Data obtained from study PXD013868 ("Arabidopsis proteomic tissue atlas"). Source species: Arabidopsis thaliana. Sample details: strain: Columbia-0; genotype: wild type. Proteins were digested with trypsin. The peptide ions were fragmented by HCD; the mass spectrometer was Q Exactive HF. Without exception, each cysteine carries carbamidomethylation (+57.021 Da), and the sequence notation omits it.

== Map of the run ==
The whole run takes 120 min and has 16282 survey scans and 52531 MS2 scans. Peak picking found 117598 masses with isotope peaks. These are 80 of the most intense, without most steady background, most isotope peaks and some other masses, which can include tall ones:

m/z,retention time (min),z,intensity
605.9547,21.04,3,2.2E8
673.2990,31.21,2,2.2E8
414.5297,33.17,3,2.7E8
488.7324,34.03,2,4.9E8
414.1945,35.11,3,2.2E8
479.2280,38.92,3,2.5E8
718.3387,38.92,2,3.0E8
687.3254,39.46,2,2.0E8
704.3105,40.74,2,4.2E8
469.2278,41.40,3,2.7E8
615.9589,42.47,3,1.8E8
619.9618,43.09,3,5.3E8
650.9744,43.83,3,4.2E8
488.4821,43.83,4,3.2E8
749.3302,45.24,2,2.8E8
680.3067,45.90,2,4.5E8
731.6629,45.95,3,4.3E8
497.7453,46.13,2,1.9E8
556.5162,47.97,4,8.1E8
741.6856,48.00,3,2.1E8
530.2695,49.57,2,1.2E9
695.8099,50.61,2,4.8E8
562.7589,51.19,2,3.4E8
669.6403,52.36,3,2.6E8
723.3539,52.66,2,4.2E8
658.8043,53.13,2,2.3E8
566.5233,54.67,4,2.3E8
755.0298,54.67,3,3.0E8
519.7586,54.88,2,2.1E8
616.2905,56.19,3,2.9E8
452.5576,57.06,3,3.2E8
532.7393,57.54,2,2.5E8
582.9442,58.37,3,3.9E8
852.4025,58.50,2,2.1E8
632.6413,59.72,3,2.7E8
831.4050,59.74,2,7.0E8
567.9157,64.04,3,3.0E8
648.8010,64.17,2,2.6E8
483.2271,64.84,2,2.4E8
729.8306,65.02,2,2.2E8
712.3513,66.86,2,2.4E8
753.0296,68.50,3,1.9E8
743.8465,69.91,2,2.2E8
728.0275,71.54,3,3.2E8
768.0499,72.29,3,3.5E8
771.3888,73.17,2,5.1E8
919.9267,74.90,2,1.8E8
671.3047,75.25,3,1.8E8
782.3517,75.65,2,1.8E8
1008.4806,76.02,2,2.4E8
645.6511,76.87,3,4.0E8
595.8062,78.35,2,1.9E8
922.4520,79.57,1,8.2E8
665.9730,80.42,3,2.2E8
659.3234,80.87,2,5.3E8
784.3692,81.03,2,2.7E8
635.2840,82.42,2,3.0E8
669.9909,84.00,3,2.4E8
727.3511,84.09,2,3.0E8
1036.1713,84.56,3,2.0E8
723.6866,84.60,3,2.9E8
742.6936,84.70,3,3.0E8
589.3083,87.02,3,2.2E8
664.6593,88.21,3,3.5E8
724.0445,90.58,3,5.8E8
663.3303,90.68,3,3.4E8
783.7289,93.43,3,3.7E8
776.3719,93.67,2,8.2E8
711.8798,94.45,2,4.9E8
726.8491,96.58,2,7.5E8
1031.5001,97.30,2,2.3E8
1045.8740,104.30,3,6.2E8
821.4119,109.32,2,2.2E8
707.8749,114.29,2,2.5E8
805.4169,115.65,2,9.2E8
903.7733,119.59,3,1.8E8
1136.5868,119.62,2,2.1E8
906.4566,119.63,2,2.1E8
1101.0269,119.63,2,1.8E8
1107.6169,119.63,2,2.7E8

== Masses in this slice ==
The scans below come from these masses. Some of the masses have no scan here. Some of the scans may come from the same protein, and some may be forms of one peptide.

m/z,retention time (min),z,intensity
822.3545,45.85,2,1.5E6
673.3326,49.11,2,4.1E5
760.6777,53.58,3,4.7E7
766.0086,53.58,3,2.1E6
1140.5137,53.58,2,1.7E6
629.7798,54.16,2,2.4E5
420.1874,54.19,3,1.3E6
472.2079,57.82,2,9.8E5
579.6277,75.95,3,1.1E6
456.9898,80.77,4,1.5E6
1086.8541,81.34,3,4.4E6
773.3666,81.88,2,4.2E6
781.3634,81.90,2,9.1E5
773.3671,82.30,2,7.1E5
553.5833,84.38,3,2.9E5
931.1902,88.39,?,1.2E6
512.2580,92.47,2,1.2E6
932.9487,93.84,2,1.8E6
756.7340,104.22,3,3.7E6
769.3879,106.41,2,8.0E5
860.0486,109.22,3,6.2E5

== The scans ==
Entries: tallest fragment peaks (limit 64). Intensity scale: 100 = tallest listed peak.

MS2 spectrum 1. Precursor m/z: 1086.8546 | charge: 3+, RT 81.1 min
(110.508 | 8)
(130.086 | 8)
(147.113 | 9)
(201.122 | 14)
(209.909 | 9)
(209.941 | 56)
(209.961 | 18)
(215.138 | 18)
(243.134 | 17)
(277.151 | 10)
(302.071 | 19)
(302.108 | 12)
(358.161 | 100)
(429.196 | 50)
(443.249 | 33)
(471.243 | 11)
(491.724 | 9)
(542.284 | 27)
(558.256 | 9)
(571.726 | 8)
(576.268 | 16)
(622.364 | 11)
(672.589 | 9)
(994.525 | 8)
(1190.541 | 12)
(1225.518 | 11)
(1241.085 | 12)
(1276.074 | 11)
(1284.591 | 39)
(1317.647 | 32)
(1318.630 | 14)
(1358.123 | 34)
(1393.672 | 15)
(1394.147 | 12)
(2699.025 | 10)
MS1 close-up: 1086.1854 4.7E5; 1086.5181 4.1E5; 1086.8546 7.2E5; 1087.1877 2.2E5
Peptide: IEDIAFSTANQQFEREPDGDGGSAVQLYAK via the M+2 peak
Match confidence: very likely
Peak identities: 358.161 -> b3, 429.196 -> internal EDIA, 1284.591 -> y24^2, 1358.123 -> y25^2, 443.249 -> a4, 542.284 -> b5, 215.138 -> a2, 243.134 -> b2, 1393.672 -> y26^2, 1318.630 -> b12, 201.122 -> y2-NH3, 1241.085 -> y23^2, 1190.541 -> y22^2, 622.364 -> y5, 1276.074 -> y24-NH3^2, 471.243 -> b4, 147.113 -> y1, 130.086 -> y1-NH3

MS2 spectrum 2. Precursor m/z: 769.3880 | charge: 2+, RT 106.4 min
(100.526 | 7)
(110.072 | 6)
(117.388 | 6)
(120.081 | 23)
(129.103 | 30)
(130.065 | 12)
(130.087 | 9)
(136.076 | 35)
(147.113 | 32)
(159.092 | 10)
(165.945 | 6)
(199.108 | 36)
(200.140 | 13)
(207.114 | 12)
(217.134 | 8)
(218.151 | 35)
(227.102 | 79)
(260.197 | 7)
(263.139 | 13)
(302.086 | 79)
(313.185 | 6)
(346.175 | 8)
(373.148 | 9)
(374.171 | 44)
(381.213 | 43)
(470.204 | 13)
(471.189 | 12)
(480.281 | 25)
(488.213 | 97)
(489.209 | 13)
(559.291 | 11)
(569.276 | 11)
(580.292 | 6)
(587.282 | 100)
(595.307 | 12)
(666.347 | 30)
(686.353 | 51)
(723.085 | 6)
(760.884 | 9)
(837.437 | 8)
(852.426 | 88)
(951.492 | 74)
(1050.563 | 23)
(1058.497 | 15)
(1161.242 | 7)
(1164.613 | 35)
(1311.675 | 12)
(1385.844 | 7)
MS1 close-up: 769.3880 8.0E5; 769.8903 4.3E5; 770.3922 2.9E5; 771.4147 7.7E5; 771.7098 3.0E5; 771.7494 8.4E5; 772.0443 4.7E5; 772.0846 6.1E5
Peptide: LMENVVDM[+15.9949]LKMAK
Match confidence: toss-up
Lower-ranked matches: LMENVVDMLKM[+15.9949]AK (toss-up)
Same sequence; the site is what is uncertain.
Peak identities for the leading candidate: 587.282 -> b5, 488.213 -> b4, 852.426 -> y7, 951.492 -> y8, 686.353 -> b6, 374.171 -> b3, 1164.613 -> y10, 218.151 -> y2, 147.113 -> y1, 129.103 -> y1-H2O, 1050.563 -> y9, 200.140 -> y2-H2O, 470.204 -> b4-H2O, 471.189 -> b4-NH3, 595.307 -> b10^2, 569.276 -> b5-H2O, 559.291 -> a5, 130.087 -> y1-NH3, 760.884 -> prec-NH3^2, 346.175 -> a3, 217.134 -> a2, 313.185 -> internal NVV

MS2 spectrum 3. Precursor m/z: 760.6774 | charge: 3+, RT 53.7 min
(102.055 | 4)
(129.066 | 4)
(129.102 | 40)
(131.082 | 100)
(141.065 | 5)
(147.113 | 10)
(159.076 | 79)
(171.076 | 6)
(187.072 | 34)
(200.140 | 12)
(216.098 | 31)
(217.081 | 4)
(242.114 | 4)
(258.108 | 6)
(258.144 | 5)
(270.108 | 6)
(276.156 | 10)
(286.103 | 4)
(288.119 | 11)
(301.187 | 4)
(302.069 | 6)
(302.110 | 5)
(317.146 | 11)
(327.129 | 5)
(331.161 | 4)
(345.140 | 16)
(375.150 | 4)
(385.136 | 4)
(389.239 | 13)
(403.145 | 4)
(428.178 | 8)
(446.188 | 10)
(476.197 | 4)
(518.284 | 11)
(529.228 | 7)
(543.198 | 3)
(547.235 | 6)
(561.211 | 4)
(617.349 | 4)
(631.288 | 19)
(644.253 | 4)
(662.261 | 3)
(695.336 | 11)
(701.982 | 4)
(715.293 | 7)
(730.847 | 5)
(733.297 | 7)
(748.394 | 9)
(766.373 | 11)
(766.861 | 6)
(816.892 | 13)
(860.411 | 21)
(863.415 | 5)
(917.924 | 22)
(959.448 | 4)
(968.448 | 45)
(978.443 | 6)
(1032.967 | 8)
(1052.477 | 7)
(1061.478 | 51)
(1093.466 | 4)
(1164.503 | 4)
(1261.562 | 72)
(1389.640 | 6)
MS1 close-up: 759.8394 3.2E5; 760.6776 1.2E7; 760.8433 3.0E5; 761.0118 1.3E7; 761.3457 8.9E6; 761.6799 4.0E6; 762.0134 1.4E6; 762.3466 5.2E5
Peptide: SAGETDSTAAKPADDDMVELEK
Match confidence: near certain
Peak identities: 131.082 -> a2, 159.076 -> b2, 1261.562 -> y11, 1061.478 -> y20^2, 968.448 -> y18^2, 129.102 -> y1-H2O, 187.072 -> internal GE, 216.098 -> b3, 917.924 -> y17^2, 860.411 -> y16^2, 631.288 -> y11^2, 345.140 -> b4, 816.892 -> y15^2, 389.239 -> y3, 200.140 -> internal AK, 317.146 -> a4, 766.373 -> y14^2, 288.119 -> internal GET, 695.336 -> y12^2, 518.284 -> y4, 276.156 -> y2, 147.113 -> y1, 446.188 -> b5, 748.394 -> y6, 428.178 -> b5-H2O, 1032.967 -> y19^2, 1052.477 -> y20-H2O^2, 978.443 -> y8, 258.108 -> internal AGE, 547.235 -> y9^2, 270.108 -> internal GET-H2O, 1389.640 -> y12, 258.144 -> y2-H2O, 730.847 -> y13^2, 141.065 -> b2-H2O, 863.415 -> y7, 327.129 -> b4-H2O, 617.349 -> y5, 217.081 -> internal TD, 331.161 -> internal STAA, 375.150 -> internal DSTA, 1164.503 -> y10, 1093.466 -> y9, 129.066 -> internal AG, 102.055 -> E immonium, 561.211 -> b6, 403.145 -> internal GETD, 959.448 -> y18-H2O^2, 543.198 -> b6-H2O

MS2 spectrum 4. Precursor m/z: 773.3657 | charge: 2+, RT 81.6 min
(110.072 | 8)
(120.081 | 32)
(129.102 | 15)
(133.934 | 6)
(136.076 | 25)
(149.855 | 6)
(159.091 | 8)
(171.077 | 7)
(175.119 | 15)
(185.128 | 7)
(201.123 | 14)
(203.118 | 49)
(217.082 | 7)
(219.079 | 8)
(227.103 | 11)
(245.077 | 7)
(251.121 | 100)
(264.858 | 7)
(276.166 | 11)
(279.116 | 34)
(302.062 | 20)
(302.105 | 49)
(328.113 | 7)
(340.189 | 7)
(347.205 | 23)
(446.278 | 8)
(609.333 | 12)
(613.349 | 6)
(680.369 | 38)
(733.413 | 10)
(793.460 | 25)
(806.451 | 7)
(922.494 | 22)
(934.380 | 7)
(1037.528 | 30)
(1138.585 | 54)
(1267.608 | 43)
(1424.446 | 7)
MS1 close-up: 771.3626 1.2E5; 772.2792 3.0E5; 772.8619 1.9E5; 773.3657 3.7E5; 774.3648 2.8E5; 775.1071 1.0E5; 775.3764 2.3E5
Peptide: FMETDELAYVATR
Match confidence: near certain
Peak identities: 251.121 -> a2, 1138.585 -> y10, 1267.608 -> y11, 680.369 -> y6, 279.116 -> b2, 120.081 -> F immonium, 1037.528 -> y9, 136.076 -> Y immonium, 793.460 -> y7, 347.205 -> y3, 922.494 -> y8, 175.119 -> y1, 609.333 -> y5, 276.166 -> y2, 446.278 -> y4, 245.077 -> internal DE, 185.128 -> internal LA, 217.082 -> internal TD

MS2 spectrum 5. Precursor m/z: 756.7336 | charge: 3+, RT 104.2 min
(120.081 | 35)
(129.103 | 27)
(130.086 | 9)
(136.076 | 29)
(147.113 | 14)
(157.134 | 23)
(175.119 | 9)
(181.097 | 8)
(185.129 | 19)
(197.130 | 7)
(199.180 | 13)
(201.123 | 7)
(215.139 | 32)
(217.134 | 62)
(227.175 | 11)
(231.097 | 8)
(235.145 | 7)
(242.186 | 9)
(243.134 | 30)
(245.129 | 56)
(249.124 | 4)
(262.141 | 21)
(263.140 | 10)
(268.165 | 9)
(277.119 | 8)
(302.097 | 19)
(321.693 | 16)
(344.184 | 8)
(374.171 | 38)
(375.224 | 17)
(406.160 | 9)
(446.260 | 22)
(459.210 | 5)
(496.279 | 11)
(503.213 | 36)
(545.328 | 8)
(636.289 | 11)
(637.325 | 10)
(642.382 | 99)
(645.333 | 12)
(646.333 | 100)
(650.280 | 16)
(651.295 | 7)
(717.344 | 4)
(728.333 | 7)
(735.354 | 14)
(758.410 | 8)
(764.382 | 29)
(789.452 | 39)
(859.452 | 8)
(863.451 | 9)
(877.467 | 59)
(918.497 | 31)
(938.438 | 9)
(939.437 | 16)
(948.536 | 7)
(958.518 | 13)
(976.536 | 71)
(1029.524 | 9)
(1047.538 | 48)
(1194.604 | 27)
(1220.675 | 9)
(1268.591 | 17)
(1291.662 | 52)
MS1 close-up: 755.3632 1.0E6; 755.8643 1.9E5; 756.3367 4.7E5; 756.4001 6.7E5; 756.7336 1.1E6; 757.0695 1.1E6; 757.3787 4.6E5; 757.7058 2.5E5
Peptide: LKYETELVPFEEFPVALDK via the M+1 peak
Match confidence: near certain
Peak identities: 646.333 -> y11^2, 642.382 -> y6, 976.536 -> b8, 217.134 -> internal PF-CO, 877.467 -> b7, 245.129 -> internal PF, 1291.662 -> y11, 1047.538 -> y9, 789.452 -> y7, 374.171 -> internal PFE, 503.213 -> internal PFEE, 120.081 -> F immonium, 215.139 -> internal EL-CO, 918.497 -> y8, 243.134 -> internal EL, 764.382 -> b6, 136.076 -> Y immonium, 1194.604 -> y10, 129.103 -> y1-H2O, 157.134 -> internal AL-CO, 446.260 -> y4, 262.141 -> y2, 185.129 -> internal AL, 375.224 -> y3, 650.280 -> internal PFEEF, 321.693 -> y6^2, 147.113 -> y1, 958.518 -> b8-H2O, 496.279 -> internal PVALD, 637.325 -> y11-H2O^2, 268.165 -> internal PVA, 242.186 -> b2, 406.160 -> internal FEE, 1029.524 -> y9-H2O, 130.086 -> y1-NH3, 344.184 -> internal TEL, 859.452 -> b7-H2O, 277.119 -> internal FE, 231.097 -> internal ET, 545.328 -> y5, 948.536 -> a8, 197.130 -> internal VP, 249.124 -> internal FE-CO

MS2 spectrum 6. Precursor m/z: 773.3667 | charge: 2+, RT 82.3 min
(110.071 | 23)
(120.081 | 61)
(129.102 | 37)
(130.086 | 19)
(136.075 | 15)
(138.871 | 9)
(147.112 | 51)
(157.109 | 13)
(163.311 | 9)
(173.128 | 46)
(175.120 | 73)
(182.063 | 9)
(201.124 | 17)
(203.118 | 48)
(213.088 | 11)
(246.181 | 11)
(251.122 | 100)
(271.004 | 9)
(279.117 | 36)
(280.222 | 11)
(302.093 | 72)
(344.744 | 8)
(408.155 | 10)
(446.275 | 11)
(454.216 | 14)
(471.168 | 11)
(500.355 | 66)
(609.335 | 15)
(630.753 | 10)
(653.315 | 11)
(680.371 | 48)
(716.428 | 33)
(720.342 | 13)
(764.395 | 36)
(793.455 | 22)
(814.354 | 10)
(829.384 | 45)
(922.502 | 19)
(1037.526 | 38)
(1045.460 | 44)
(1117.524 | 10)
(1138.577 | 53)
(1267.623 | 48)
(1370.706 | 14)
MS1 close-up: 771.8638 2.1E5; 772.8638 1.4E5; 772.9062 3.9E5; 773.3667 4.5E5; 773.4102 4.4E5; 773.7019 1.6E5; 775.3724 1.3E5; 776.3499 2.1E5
Same precursor as scan 4. Shared peaks include that scan's y4, y5, y6, y7, y8, y9, y10 and y11.
Peptide: FMETDELAYVATR
Match confidence: near certain
Peak identities: 251.122 -> a2, 175.120 -> y1, 120.081 -> F immonium, 1138.577 -> y10, 680.371 -> y6, 1267.623 -> y11, 1037.526 -> y9, 279.117 -> b2, 793.455 -> y7, 922.502 -> y8, 136.075 -> Y immonium, 609.335 -> y5, 157.109 -> y1-H2O, 446.275 -> y4, 408.155 -> b3

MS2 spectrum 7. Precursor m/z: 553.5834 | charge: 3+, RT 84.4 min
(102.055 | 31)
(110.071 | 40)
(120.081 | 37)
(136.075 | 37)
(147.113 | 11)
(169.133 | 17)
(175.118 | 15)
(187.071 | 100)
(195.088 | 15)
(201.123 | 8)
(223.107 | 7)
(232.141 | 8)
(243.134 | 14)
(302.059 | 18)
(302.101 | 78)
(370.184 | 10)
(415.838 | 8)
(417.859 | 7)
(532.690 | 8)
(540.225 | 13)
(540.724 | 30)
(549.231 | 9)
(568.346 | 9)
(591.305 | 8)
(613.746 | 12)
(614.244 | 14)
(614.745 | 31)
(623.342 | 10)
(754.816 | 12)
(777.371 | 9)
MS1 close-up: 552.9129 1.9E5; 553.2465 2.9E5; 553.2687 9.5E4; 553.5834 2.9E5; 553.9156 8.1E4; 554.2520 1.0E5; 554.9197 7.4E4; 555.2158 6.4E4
Peptide: no peptide assigned

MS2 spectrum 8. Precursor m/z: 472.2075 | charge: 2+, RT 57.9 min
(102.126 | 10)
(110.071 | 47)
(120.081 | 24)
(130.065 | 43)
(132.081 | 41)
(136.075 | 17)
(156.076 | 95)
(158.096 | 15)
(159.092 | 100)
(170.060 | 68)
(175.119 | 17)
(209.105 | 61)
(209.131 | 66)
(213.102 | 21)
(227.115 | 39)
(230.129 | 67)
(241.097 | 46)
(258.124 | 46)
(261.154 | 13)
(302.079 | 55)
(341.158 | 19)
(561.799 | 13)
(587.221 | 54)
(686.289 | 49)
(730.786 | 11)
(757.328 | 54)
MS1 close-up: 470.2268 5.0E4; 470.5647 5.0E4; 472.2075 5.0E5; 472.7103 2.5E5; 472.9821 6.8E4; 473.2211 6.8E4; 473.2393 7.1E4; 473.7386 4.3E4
Peptide: WAVDMNAH
Match confidence: near certain
Peak identities: 159.092 -> W immonium, 156.076 -> y1, 230.129 -> a2, 757.328 -> y7, 587.221 -> y5, 686.289 -> y6, 110.071 -> H immonium, 258.124 -> b2, 227.115 -> y2, 341.158 -> y3

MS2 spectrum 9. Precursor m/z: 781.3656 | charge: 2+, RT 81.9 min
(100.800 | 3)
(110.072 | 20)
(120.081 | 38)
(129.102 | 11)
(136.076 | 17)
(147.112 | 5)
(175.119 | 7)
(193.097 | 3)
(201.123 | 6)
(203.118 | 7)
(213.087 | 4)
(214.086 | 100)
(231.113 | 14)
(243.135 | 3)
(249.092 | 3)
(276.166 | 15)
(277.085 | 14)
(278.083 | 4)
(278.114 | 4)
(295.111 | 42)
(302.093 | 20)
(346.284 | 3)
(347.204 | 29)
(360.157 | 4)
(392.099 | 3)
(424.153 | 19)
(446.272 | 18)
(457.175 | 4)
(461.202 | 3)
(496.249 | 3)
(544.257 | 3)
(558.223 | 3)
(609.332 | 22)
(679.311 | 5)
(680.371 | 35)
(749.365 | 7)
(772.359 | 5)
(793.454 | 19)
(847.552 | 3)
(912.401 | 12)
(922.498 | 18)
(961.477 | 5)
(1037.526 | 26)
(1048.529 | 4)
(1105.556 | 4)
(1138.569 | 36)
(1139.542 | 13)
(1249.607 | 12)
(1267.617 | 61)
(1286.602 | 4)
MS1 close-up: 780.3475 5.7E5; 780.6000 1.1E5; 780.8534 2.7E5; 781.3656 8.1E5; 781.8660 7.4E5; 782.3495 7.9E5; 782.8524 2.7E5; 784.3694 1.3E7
Compared with scan 6, this peptide measures about 16.00 Da heavier. The peaks in common include scan 6's y4, y5, y6, y7, y8, y9, y10 and y11. Moved by the same mass: that scan's b2 to 295.111, b3 to 424.153.
Peptide: FM[+15.9949]ETDELAYVATR
Match confidence: near certain
Peak identities: 1267.617 -> y11, 295.111 -> b2, 120.081 -> F immonium, 1138.569 -> y10, 680.371 -> y6, 347.204 -> y3, 1037.526 -> y9, 609.332 -> y5, 424.153 -> b3, 793.454 -> y7, 446.272 -> y4, 922.498 -> y8, 136.076 -> Y immonium, 276.166 -> y2, 277.085 -> internal M[+15.9949]E, 231.113 -> b2-CH4SO, 1249.607 -> y11-H2O, 749.365 -> prec-CH4SO^2, 175.119 -> y1, 772.359 -> prec-H2O^2, 360.157 -> b3-CH4SO, 249.092 -> internal M[+15.9949]E-CO, 461.202 -> b4-CH4SO, 243.135 -> internal EL

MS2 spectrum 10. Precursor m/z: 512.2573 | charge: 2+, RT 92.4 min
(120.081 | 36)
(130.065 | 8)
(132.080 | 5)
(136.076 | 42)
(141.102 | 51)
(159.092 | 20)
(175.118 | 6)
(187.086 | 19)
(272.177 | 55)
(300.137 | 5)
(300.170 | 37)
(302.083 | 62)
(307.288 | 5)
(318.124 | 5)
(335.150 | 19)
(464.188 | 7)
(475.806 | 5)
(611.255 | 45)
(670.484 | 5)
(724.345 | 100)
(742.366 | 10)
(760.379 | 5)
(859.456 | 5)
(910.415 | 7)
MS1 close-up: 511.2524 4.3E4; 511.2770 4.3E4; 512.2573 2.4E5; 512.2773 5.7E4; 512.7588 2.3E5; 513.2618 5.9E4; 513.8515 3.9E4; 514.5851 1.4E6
Peptide: LWLFECR
Match confidence: near certain
Peak identities: 724.345 -> y5, 272.177 -> a2, 611.255 -> y4, 300.170 -> b2, 120.081 -> F immonium, 159.092 -> W immonium, 335.150 -> y2, 464.188 -> y3, 910.415 -> y6, 175.118 -> y1, 318.124 -> y2-NH3

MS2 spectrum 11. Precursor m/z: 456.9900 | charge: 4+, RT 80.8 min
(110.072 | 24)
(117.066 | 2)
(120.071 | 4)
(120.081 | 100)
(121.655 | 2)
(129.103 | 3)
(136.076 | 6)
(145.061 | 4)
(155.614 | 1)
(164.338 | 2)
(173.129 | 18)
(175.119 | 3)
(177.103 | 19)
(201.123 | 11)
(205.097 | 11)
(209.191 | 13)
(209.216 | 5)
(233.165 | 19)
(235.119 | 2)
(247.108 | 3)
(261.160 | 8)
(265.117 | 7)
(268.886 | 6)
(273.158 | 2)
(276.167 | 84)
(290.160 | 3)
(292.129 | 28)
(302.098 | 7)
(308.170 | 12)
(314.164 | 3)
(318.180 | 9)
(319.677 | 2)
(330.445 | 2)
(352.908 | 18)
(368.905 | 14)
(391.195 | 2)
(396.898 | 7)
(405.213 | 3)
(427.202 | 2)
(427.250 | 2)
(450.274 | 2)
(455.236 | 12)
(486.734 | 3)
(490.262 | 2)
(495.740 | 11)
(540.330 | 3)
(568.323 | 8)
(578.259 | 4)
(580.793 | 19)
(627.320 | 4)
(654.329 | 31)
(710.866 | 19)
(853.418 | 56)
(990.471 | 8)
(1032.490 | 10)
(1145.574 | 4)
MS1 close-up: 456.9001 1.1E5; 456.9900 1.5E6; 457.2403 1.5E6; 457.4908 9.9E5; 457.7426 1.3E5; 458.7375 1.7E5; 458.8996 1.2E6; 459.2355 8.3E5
Peptide: ISGFLFGIHPEHVDTR
Match confidence: near certain
Peak identities: 120.081 -> F immonium, 276.167 -> y2, 853.418 -> y7, 654.329 -> y11^2, 292.129 -> internal SGF, 110.072 -> H immonium, 710.866 -> y12^2, 177.103 -> internal GF-CO, 233.165 -> internal FL-CO, 580.793 -> y10^2, 173.129 -> a2, 308.170 -> internal GIH, 201.123 -> b2, 495.740 -> y8^2, 205.097 -> internal GF, 318.180 -> internal GFL, 990.471 -> y8, 261.160 -> internal FL, 145.061 -> internal SG, 627.320 -> y5, 578.259 -> internal PEHVD, 175.119 -> y1, 486.734 -> y8-H2O^2, 314.164 -> y5^2, 405.213 -> b4, 391.195 -> y3, 235.119 -> internal HP, 117.066 -> internal SG-CO, 490.262 -> y4

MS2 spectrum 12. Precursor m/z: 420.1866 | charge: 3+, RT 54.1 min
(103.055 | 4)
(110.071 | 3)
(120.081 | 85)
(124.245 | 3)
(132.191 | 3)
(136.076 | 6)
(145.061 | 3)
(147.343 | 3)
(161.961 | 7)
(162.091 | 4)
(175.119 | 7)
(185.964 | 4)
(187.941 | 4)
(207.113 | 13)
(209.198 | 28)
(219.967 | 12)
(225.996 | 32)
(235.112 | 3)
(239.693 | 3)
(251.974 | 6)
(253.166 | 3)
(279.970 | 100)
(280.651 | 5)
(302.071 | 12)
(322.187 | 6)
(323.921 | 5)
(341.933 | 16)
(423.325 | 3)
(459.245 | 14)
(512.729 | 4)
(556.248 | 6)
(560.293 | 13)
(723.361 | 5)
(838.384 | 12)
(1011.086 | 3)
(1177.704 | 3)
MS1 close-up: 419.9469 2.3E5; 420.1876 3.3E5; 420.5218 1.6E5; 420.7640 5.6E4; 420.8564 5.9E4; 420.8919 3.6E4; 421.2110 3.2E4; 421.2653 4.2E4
Peptide: FSGEDYTHFR
Match confidence: near certain
Peak identities: 120.081 -> F immonium, 459.245 -> y3, 207.113 -> a2, 560.293 -> y4, 838.384 -> y6, 175.119 -> y1, 136.076 -> Y immonium, 556.248 -> y9^2, 322.187 -> y2, 723.361 -> y5, 280.651 -> y4^2, 512.729 -> y8^2, 110.071 -> H immonium, 145.061 -> internal SG, 235.112 -> b2

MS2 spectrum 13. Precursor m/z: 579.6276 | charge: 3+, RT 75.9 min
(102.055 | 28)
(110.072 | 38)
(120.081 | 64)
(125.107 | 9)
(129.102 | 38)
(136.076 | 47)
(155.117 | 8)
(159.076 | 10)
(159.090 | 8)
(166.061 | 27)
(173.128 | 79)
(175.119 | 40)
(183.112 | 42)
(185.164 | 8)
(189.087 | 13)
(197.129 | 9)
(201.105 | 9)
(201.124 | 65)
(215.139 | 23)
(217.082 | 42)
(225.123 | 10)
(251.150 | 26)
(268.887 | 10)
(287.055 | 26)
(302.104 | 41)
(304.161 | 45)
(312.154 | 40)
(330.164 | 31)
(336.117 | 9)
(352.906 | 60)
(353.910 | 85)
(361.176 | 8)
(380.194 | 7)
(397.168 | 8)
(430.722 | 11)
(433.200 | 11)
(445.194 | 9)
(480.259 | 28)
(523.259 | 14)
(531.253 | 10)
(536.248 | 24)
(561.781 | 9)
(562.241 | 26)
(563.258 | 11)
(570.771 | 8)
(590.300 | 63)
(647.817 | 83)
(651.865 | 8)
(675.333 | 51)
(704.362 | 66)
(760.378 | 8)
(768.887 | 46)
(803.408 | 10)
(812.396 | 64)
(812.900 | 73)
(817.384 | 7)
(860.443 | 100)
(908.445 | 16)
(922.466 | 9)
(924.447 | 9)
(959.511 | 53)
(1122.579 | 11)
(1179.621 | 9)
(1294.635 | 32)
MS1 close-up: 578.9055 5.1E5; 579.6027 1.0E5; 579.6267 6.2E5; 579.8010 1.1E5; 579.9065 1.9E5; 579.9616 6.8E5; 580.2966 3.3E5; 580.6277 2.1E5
Peptide: LSEIDGYVGKLEEER
Match confidence: near certain
Peak identities: 860.443 -> y7, 647.817 -> y11^2, 173.128 -> a2, 812.900 -> y14^2 isotope, 704.362 -> y12^2, 201.124 -> b2, 812.396 -> y14^2, 590.300 -> y10^2, 959.511 -> y8, 675.333 -> y5, 136.076 -> Y immonium, 768.887 -> y13^2, 304.161 -> y2, 183.112 -> b2-H2O, 217.082 -> internal SE, 175.119 -> y1, 312.154 -> b3-H2O, 1294.635 -> y11, 330.164 -> b3, 102.055 -> E immonium, 480.259 -> y8^2, 562.241 -> y4, 523.259 -> b10-NH3^2, 189.087 -> internal SE-CO, 433.200 -> y3, 1122.579 -> y9, 430.722 -> y7^2, 336.117 -> internal DGY, 1179.621 -> y10, 445.194 -> internal SEID, 760.378 -> y13-NH3^2

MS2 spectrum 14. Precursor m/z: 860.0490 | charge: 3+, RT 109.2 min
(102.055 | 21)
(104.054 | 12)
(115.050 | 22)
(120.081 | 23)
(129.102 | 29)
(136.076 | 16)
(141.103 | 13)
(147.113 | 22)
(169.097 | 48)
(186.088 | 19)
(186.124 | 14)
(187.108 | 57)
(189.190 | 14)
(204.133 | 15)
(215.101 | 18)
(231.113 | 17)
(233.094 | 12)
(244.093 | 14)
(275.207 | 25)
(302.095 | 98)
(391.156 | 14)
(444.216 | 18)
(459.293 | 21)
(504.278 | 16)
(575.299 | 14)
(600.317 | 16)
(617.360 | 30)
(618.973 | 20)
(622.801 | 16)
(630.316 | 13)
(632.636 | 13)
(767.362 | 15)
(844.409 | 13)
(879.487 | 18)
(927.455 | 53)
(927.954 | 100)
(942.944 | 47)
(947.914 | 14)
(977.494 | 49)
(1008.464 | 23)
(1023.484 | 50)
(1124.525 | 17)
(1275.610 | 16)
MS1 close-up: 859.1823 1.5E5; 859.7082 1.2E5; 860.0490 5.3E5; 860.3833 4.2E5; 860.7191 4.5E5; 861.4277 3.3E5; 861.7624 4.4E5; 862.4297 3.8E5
Peptide: GGESTMMYIDFSHVMGFNDALQK
Match confidence: very likely
Peak identities: 1023.484 -> y9, 942.944 -> y16^2, 129.102 -> y1-H2O, 1008.464 -> y17^2, 120.081 -> F immonium, 115.050 -> b2, 147.113 -> y1, 459.293 -> y4, 102.055 -> E immonium, 1124.525 -> y19^2, 136.076 -> Y immonium, 244.093 -> b3, 630.316 -> y11^2, 104.054 -> M immonium

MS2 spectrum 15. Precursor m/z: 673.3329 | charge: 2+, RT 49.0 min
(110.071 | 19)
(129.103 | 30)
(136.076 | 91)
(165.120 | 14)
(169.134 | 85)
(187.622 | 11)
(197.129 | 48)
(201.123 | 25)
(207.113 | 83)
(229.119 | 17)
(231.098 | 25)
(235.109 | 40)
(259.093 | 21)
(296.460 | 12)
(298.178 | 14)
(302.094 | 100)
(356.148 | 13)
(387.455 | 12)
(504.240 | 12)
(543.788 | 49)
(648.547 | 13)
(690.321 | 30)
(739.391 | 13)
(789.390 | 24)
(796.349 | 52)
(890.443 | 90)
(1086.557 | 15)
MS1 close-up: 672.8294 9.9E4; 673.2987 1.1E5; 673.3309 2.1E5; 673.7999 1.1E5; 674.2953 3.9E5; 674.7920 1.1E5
Peptide: EEPVTVVEEGEK via the M+1 peak
Match confidence: very likely
Peak identities: 890.443 -> y8, 543.788 -> y10^2, 690.321 -> y6, 129.103 -> y1-H2O, 231.098 -> a2, 789.390 -> y7, 259.093 -> b2, 1086.557 -> y10, 356.148 -> b3

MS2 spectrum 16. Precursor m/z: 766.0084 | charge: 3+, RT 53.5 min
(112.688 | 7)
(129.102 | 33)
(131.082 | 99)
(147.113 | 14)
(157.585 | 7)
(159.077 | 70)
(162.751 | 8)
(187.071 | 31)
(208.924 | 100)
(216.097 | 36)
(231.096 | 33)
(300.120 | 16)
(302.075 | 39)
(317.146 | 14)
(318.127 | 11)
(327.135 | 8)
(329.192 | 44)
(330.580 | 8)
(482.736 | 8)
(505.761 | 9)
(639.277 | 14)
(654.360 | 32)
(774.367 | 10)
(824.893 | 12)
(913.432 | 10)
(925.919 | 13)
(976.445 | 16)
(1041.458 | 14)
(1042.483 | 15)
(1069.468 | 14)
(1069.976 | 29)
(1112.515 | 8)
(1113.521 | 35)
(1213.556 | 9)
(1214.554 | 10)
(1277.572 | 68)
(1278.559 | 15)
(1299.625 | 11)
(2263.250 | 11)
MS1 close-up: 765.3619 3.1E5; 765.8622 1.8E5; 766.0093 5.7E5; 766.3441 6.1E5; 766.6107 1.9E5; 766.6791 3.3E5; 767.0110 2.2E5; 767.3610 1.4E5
Against scan 3, this peptide measures about 15.99 Da heavier. Shared peaks include that scan's b2, b3 and y1. Shifted by that mass, divided by the ion's charge: scan 3's y11 to 1277.572, y11^2 to 639.277, y14^2 to 774.367, y15^2 to 824.893, y17^2 to 925.919.
Peptide: SAGETDSTAAKPADDDM[+15.9949]VELEK
Match confidence: very likely
Peak identities: 131.082 -> a2, 159.077 -> b2, 1277.572 -> y11, 216.097 -> b3, 129.102 -> y1-H2O, 1069.976 -> y20^2 isotope, 976.445 -> y18^2, 147.113 -> y1, 1069.468 -> y20^2, 639.277 -> y11^2, 925.919 -> y17^2, 824.893 -> y15^2, 1214.554 -> y11-CH4SO isotope, 774.367 -> y14^2, 1213.556 -> y11-CH4SO, 327.135 -> b4-H2O

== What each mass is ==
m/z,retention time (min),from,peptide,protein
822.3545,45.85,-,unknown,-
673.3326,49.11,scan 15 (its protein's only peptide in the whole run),EEPVTVVEEGEK via the M+1 peak,CMT3 (rests on one peptide)
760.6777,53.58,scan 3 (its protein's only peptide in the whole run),SAGETDSTAAKPADDDMVELEK,CLPX1 (rests on one peptide)
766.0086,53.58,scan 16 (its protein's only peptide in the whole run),SAGETDSTAAKPADDDM[+15.9949]VELEK,CLPX1 (rests on one peptide)
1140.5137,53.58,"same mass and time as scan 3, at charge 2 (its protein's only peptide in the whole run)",SAGETDSTAAKPADDDMVELEK,CLPX1 (rests on one peptide)
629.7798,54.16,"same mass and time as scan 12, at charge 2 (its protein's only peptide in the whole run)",FSGEDYTHFR,Cysteine/Histidine-rich C1 domain family protein (A0A5S9Y0Z9) (rests on one peptide)
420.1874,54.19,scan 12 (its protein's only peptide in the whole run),FSGEDYTHFR,Cysteine/Histidine-rich C1 domain family protein (A0A5S9Y0Z9) (rests on one peptide)
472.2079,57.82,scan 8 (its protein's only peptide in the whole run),WAVDMNAH,CMT3 (rests on one peptide)
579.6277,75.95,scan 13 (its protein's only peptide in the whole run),LSEIDGYVGKLEEER,HHO5 (rests on one peptide)
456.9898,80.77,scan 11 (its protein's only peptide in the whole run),ISGFLFGIHPEHVDTR,DRM3 (rests on one peptide)
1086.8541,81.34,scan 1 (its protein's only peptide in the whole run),IEDIAFSTANQQFEREPDGDGGSAVQLYAK via the M+2 peak,RANGAP2 (rests on one peptide)
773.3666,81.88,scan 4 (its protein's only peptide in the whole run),FMETDELAYVATR,At2g03690 (rests on one peptide)
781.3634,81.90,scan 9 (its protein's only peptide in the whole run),FM[+15.9949]ETDELAYVATR,At2g03690 (rests on one peptide)
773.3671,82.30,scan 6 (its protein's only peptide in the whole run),FMETDELAYVATR,At2g03690 (rests on one peptide)
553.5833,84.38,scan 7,unknown,-
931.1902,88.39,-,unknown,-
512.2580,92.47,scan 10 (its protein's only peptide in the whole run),LWLFECR,VCC (rests on one peptide)
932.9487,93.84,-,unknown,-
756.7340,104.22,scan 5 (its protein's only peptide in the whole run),LKYETELVPFEEFPVALDK via the M+1 peak,At3g45770 (rests on one peptide)
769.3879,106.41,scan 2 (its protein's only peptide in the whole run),LMENVVDM[+15.9949]LKMAK (site uncertain),CMT3 (rests on one peptide)
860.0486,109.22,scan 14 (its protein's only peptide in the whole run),GGESTMMYIDFSHVMGFNDALQK,MCM6 (rests on one peptide)

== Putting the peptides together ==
- Scans 2, 8 and 15: 3 peptides of DNA (cytosine-5)-methyltransferase CMT3 (CMT3, Q94F88). These scans cover residues 34-45, 300-307 and 500-512 of its 839 residues.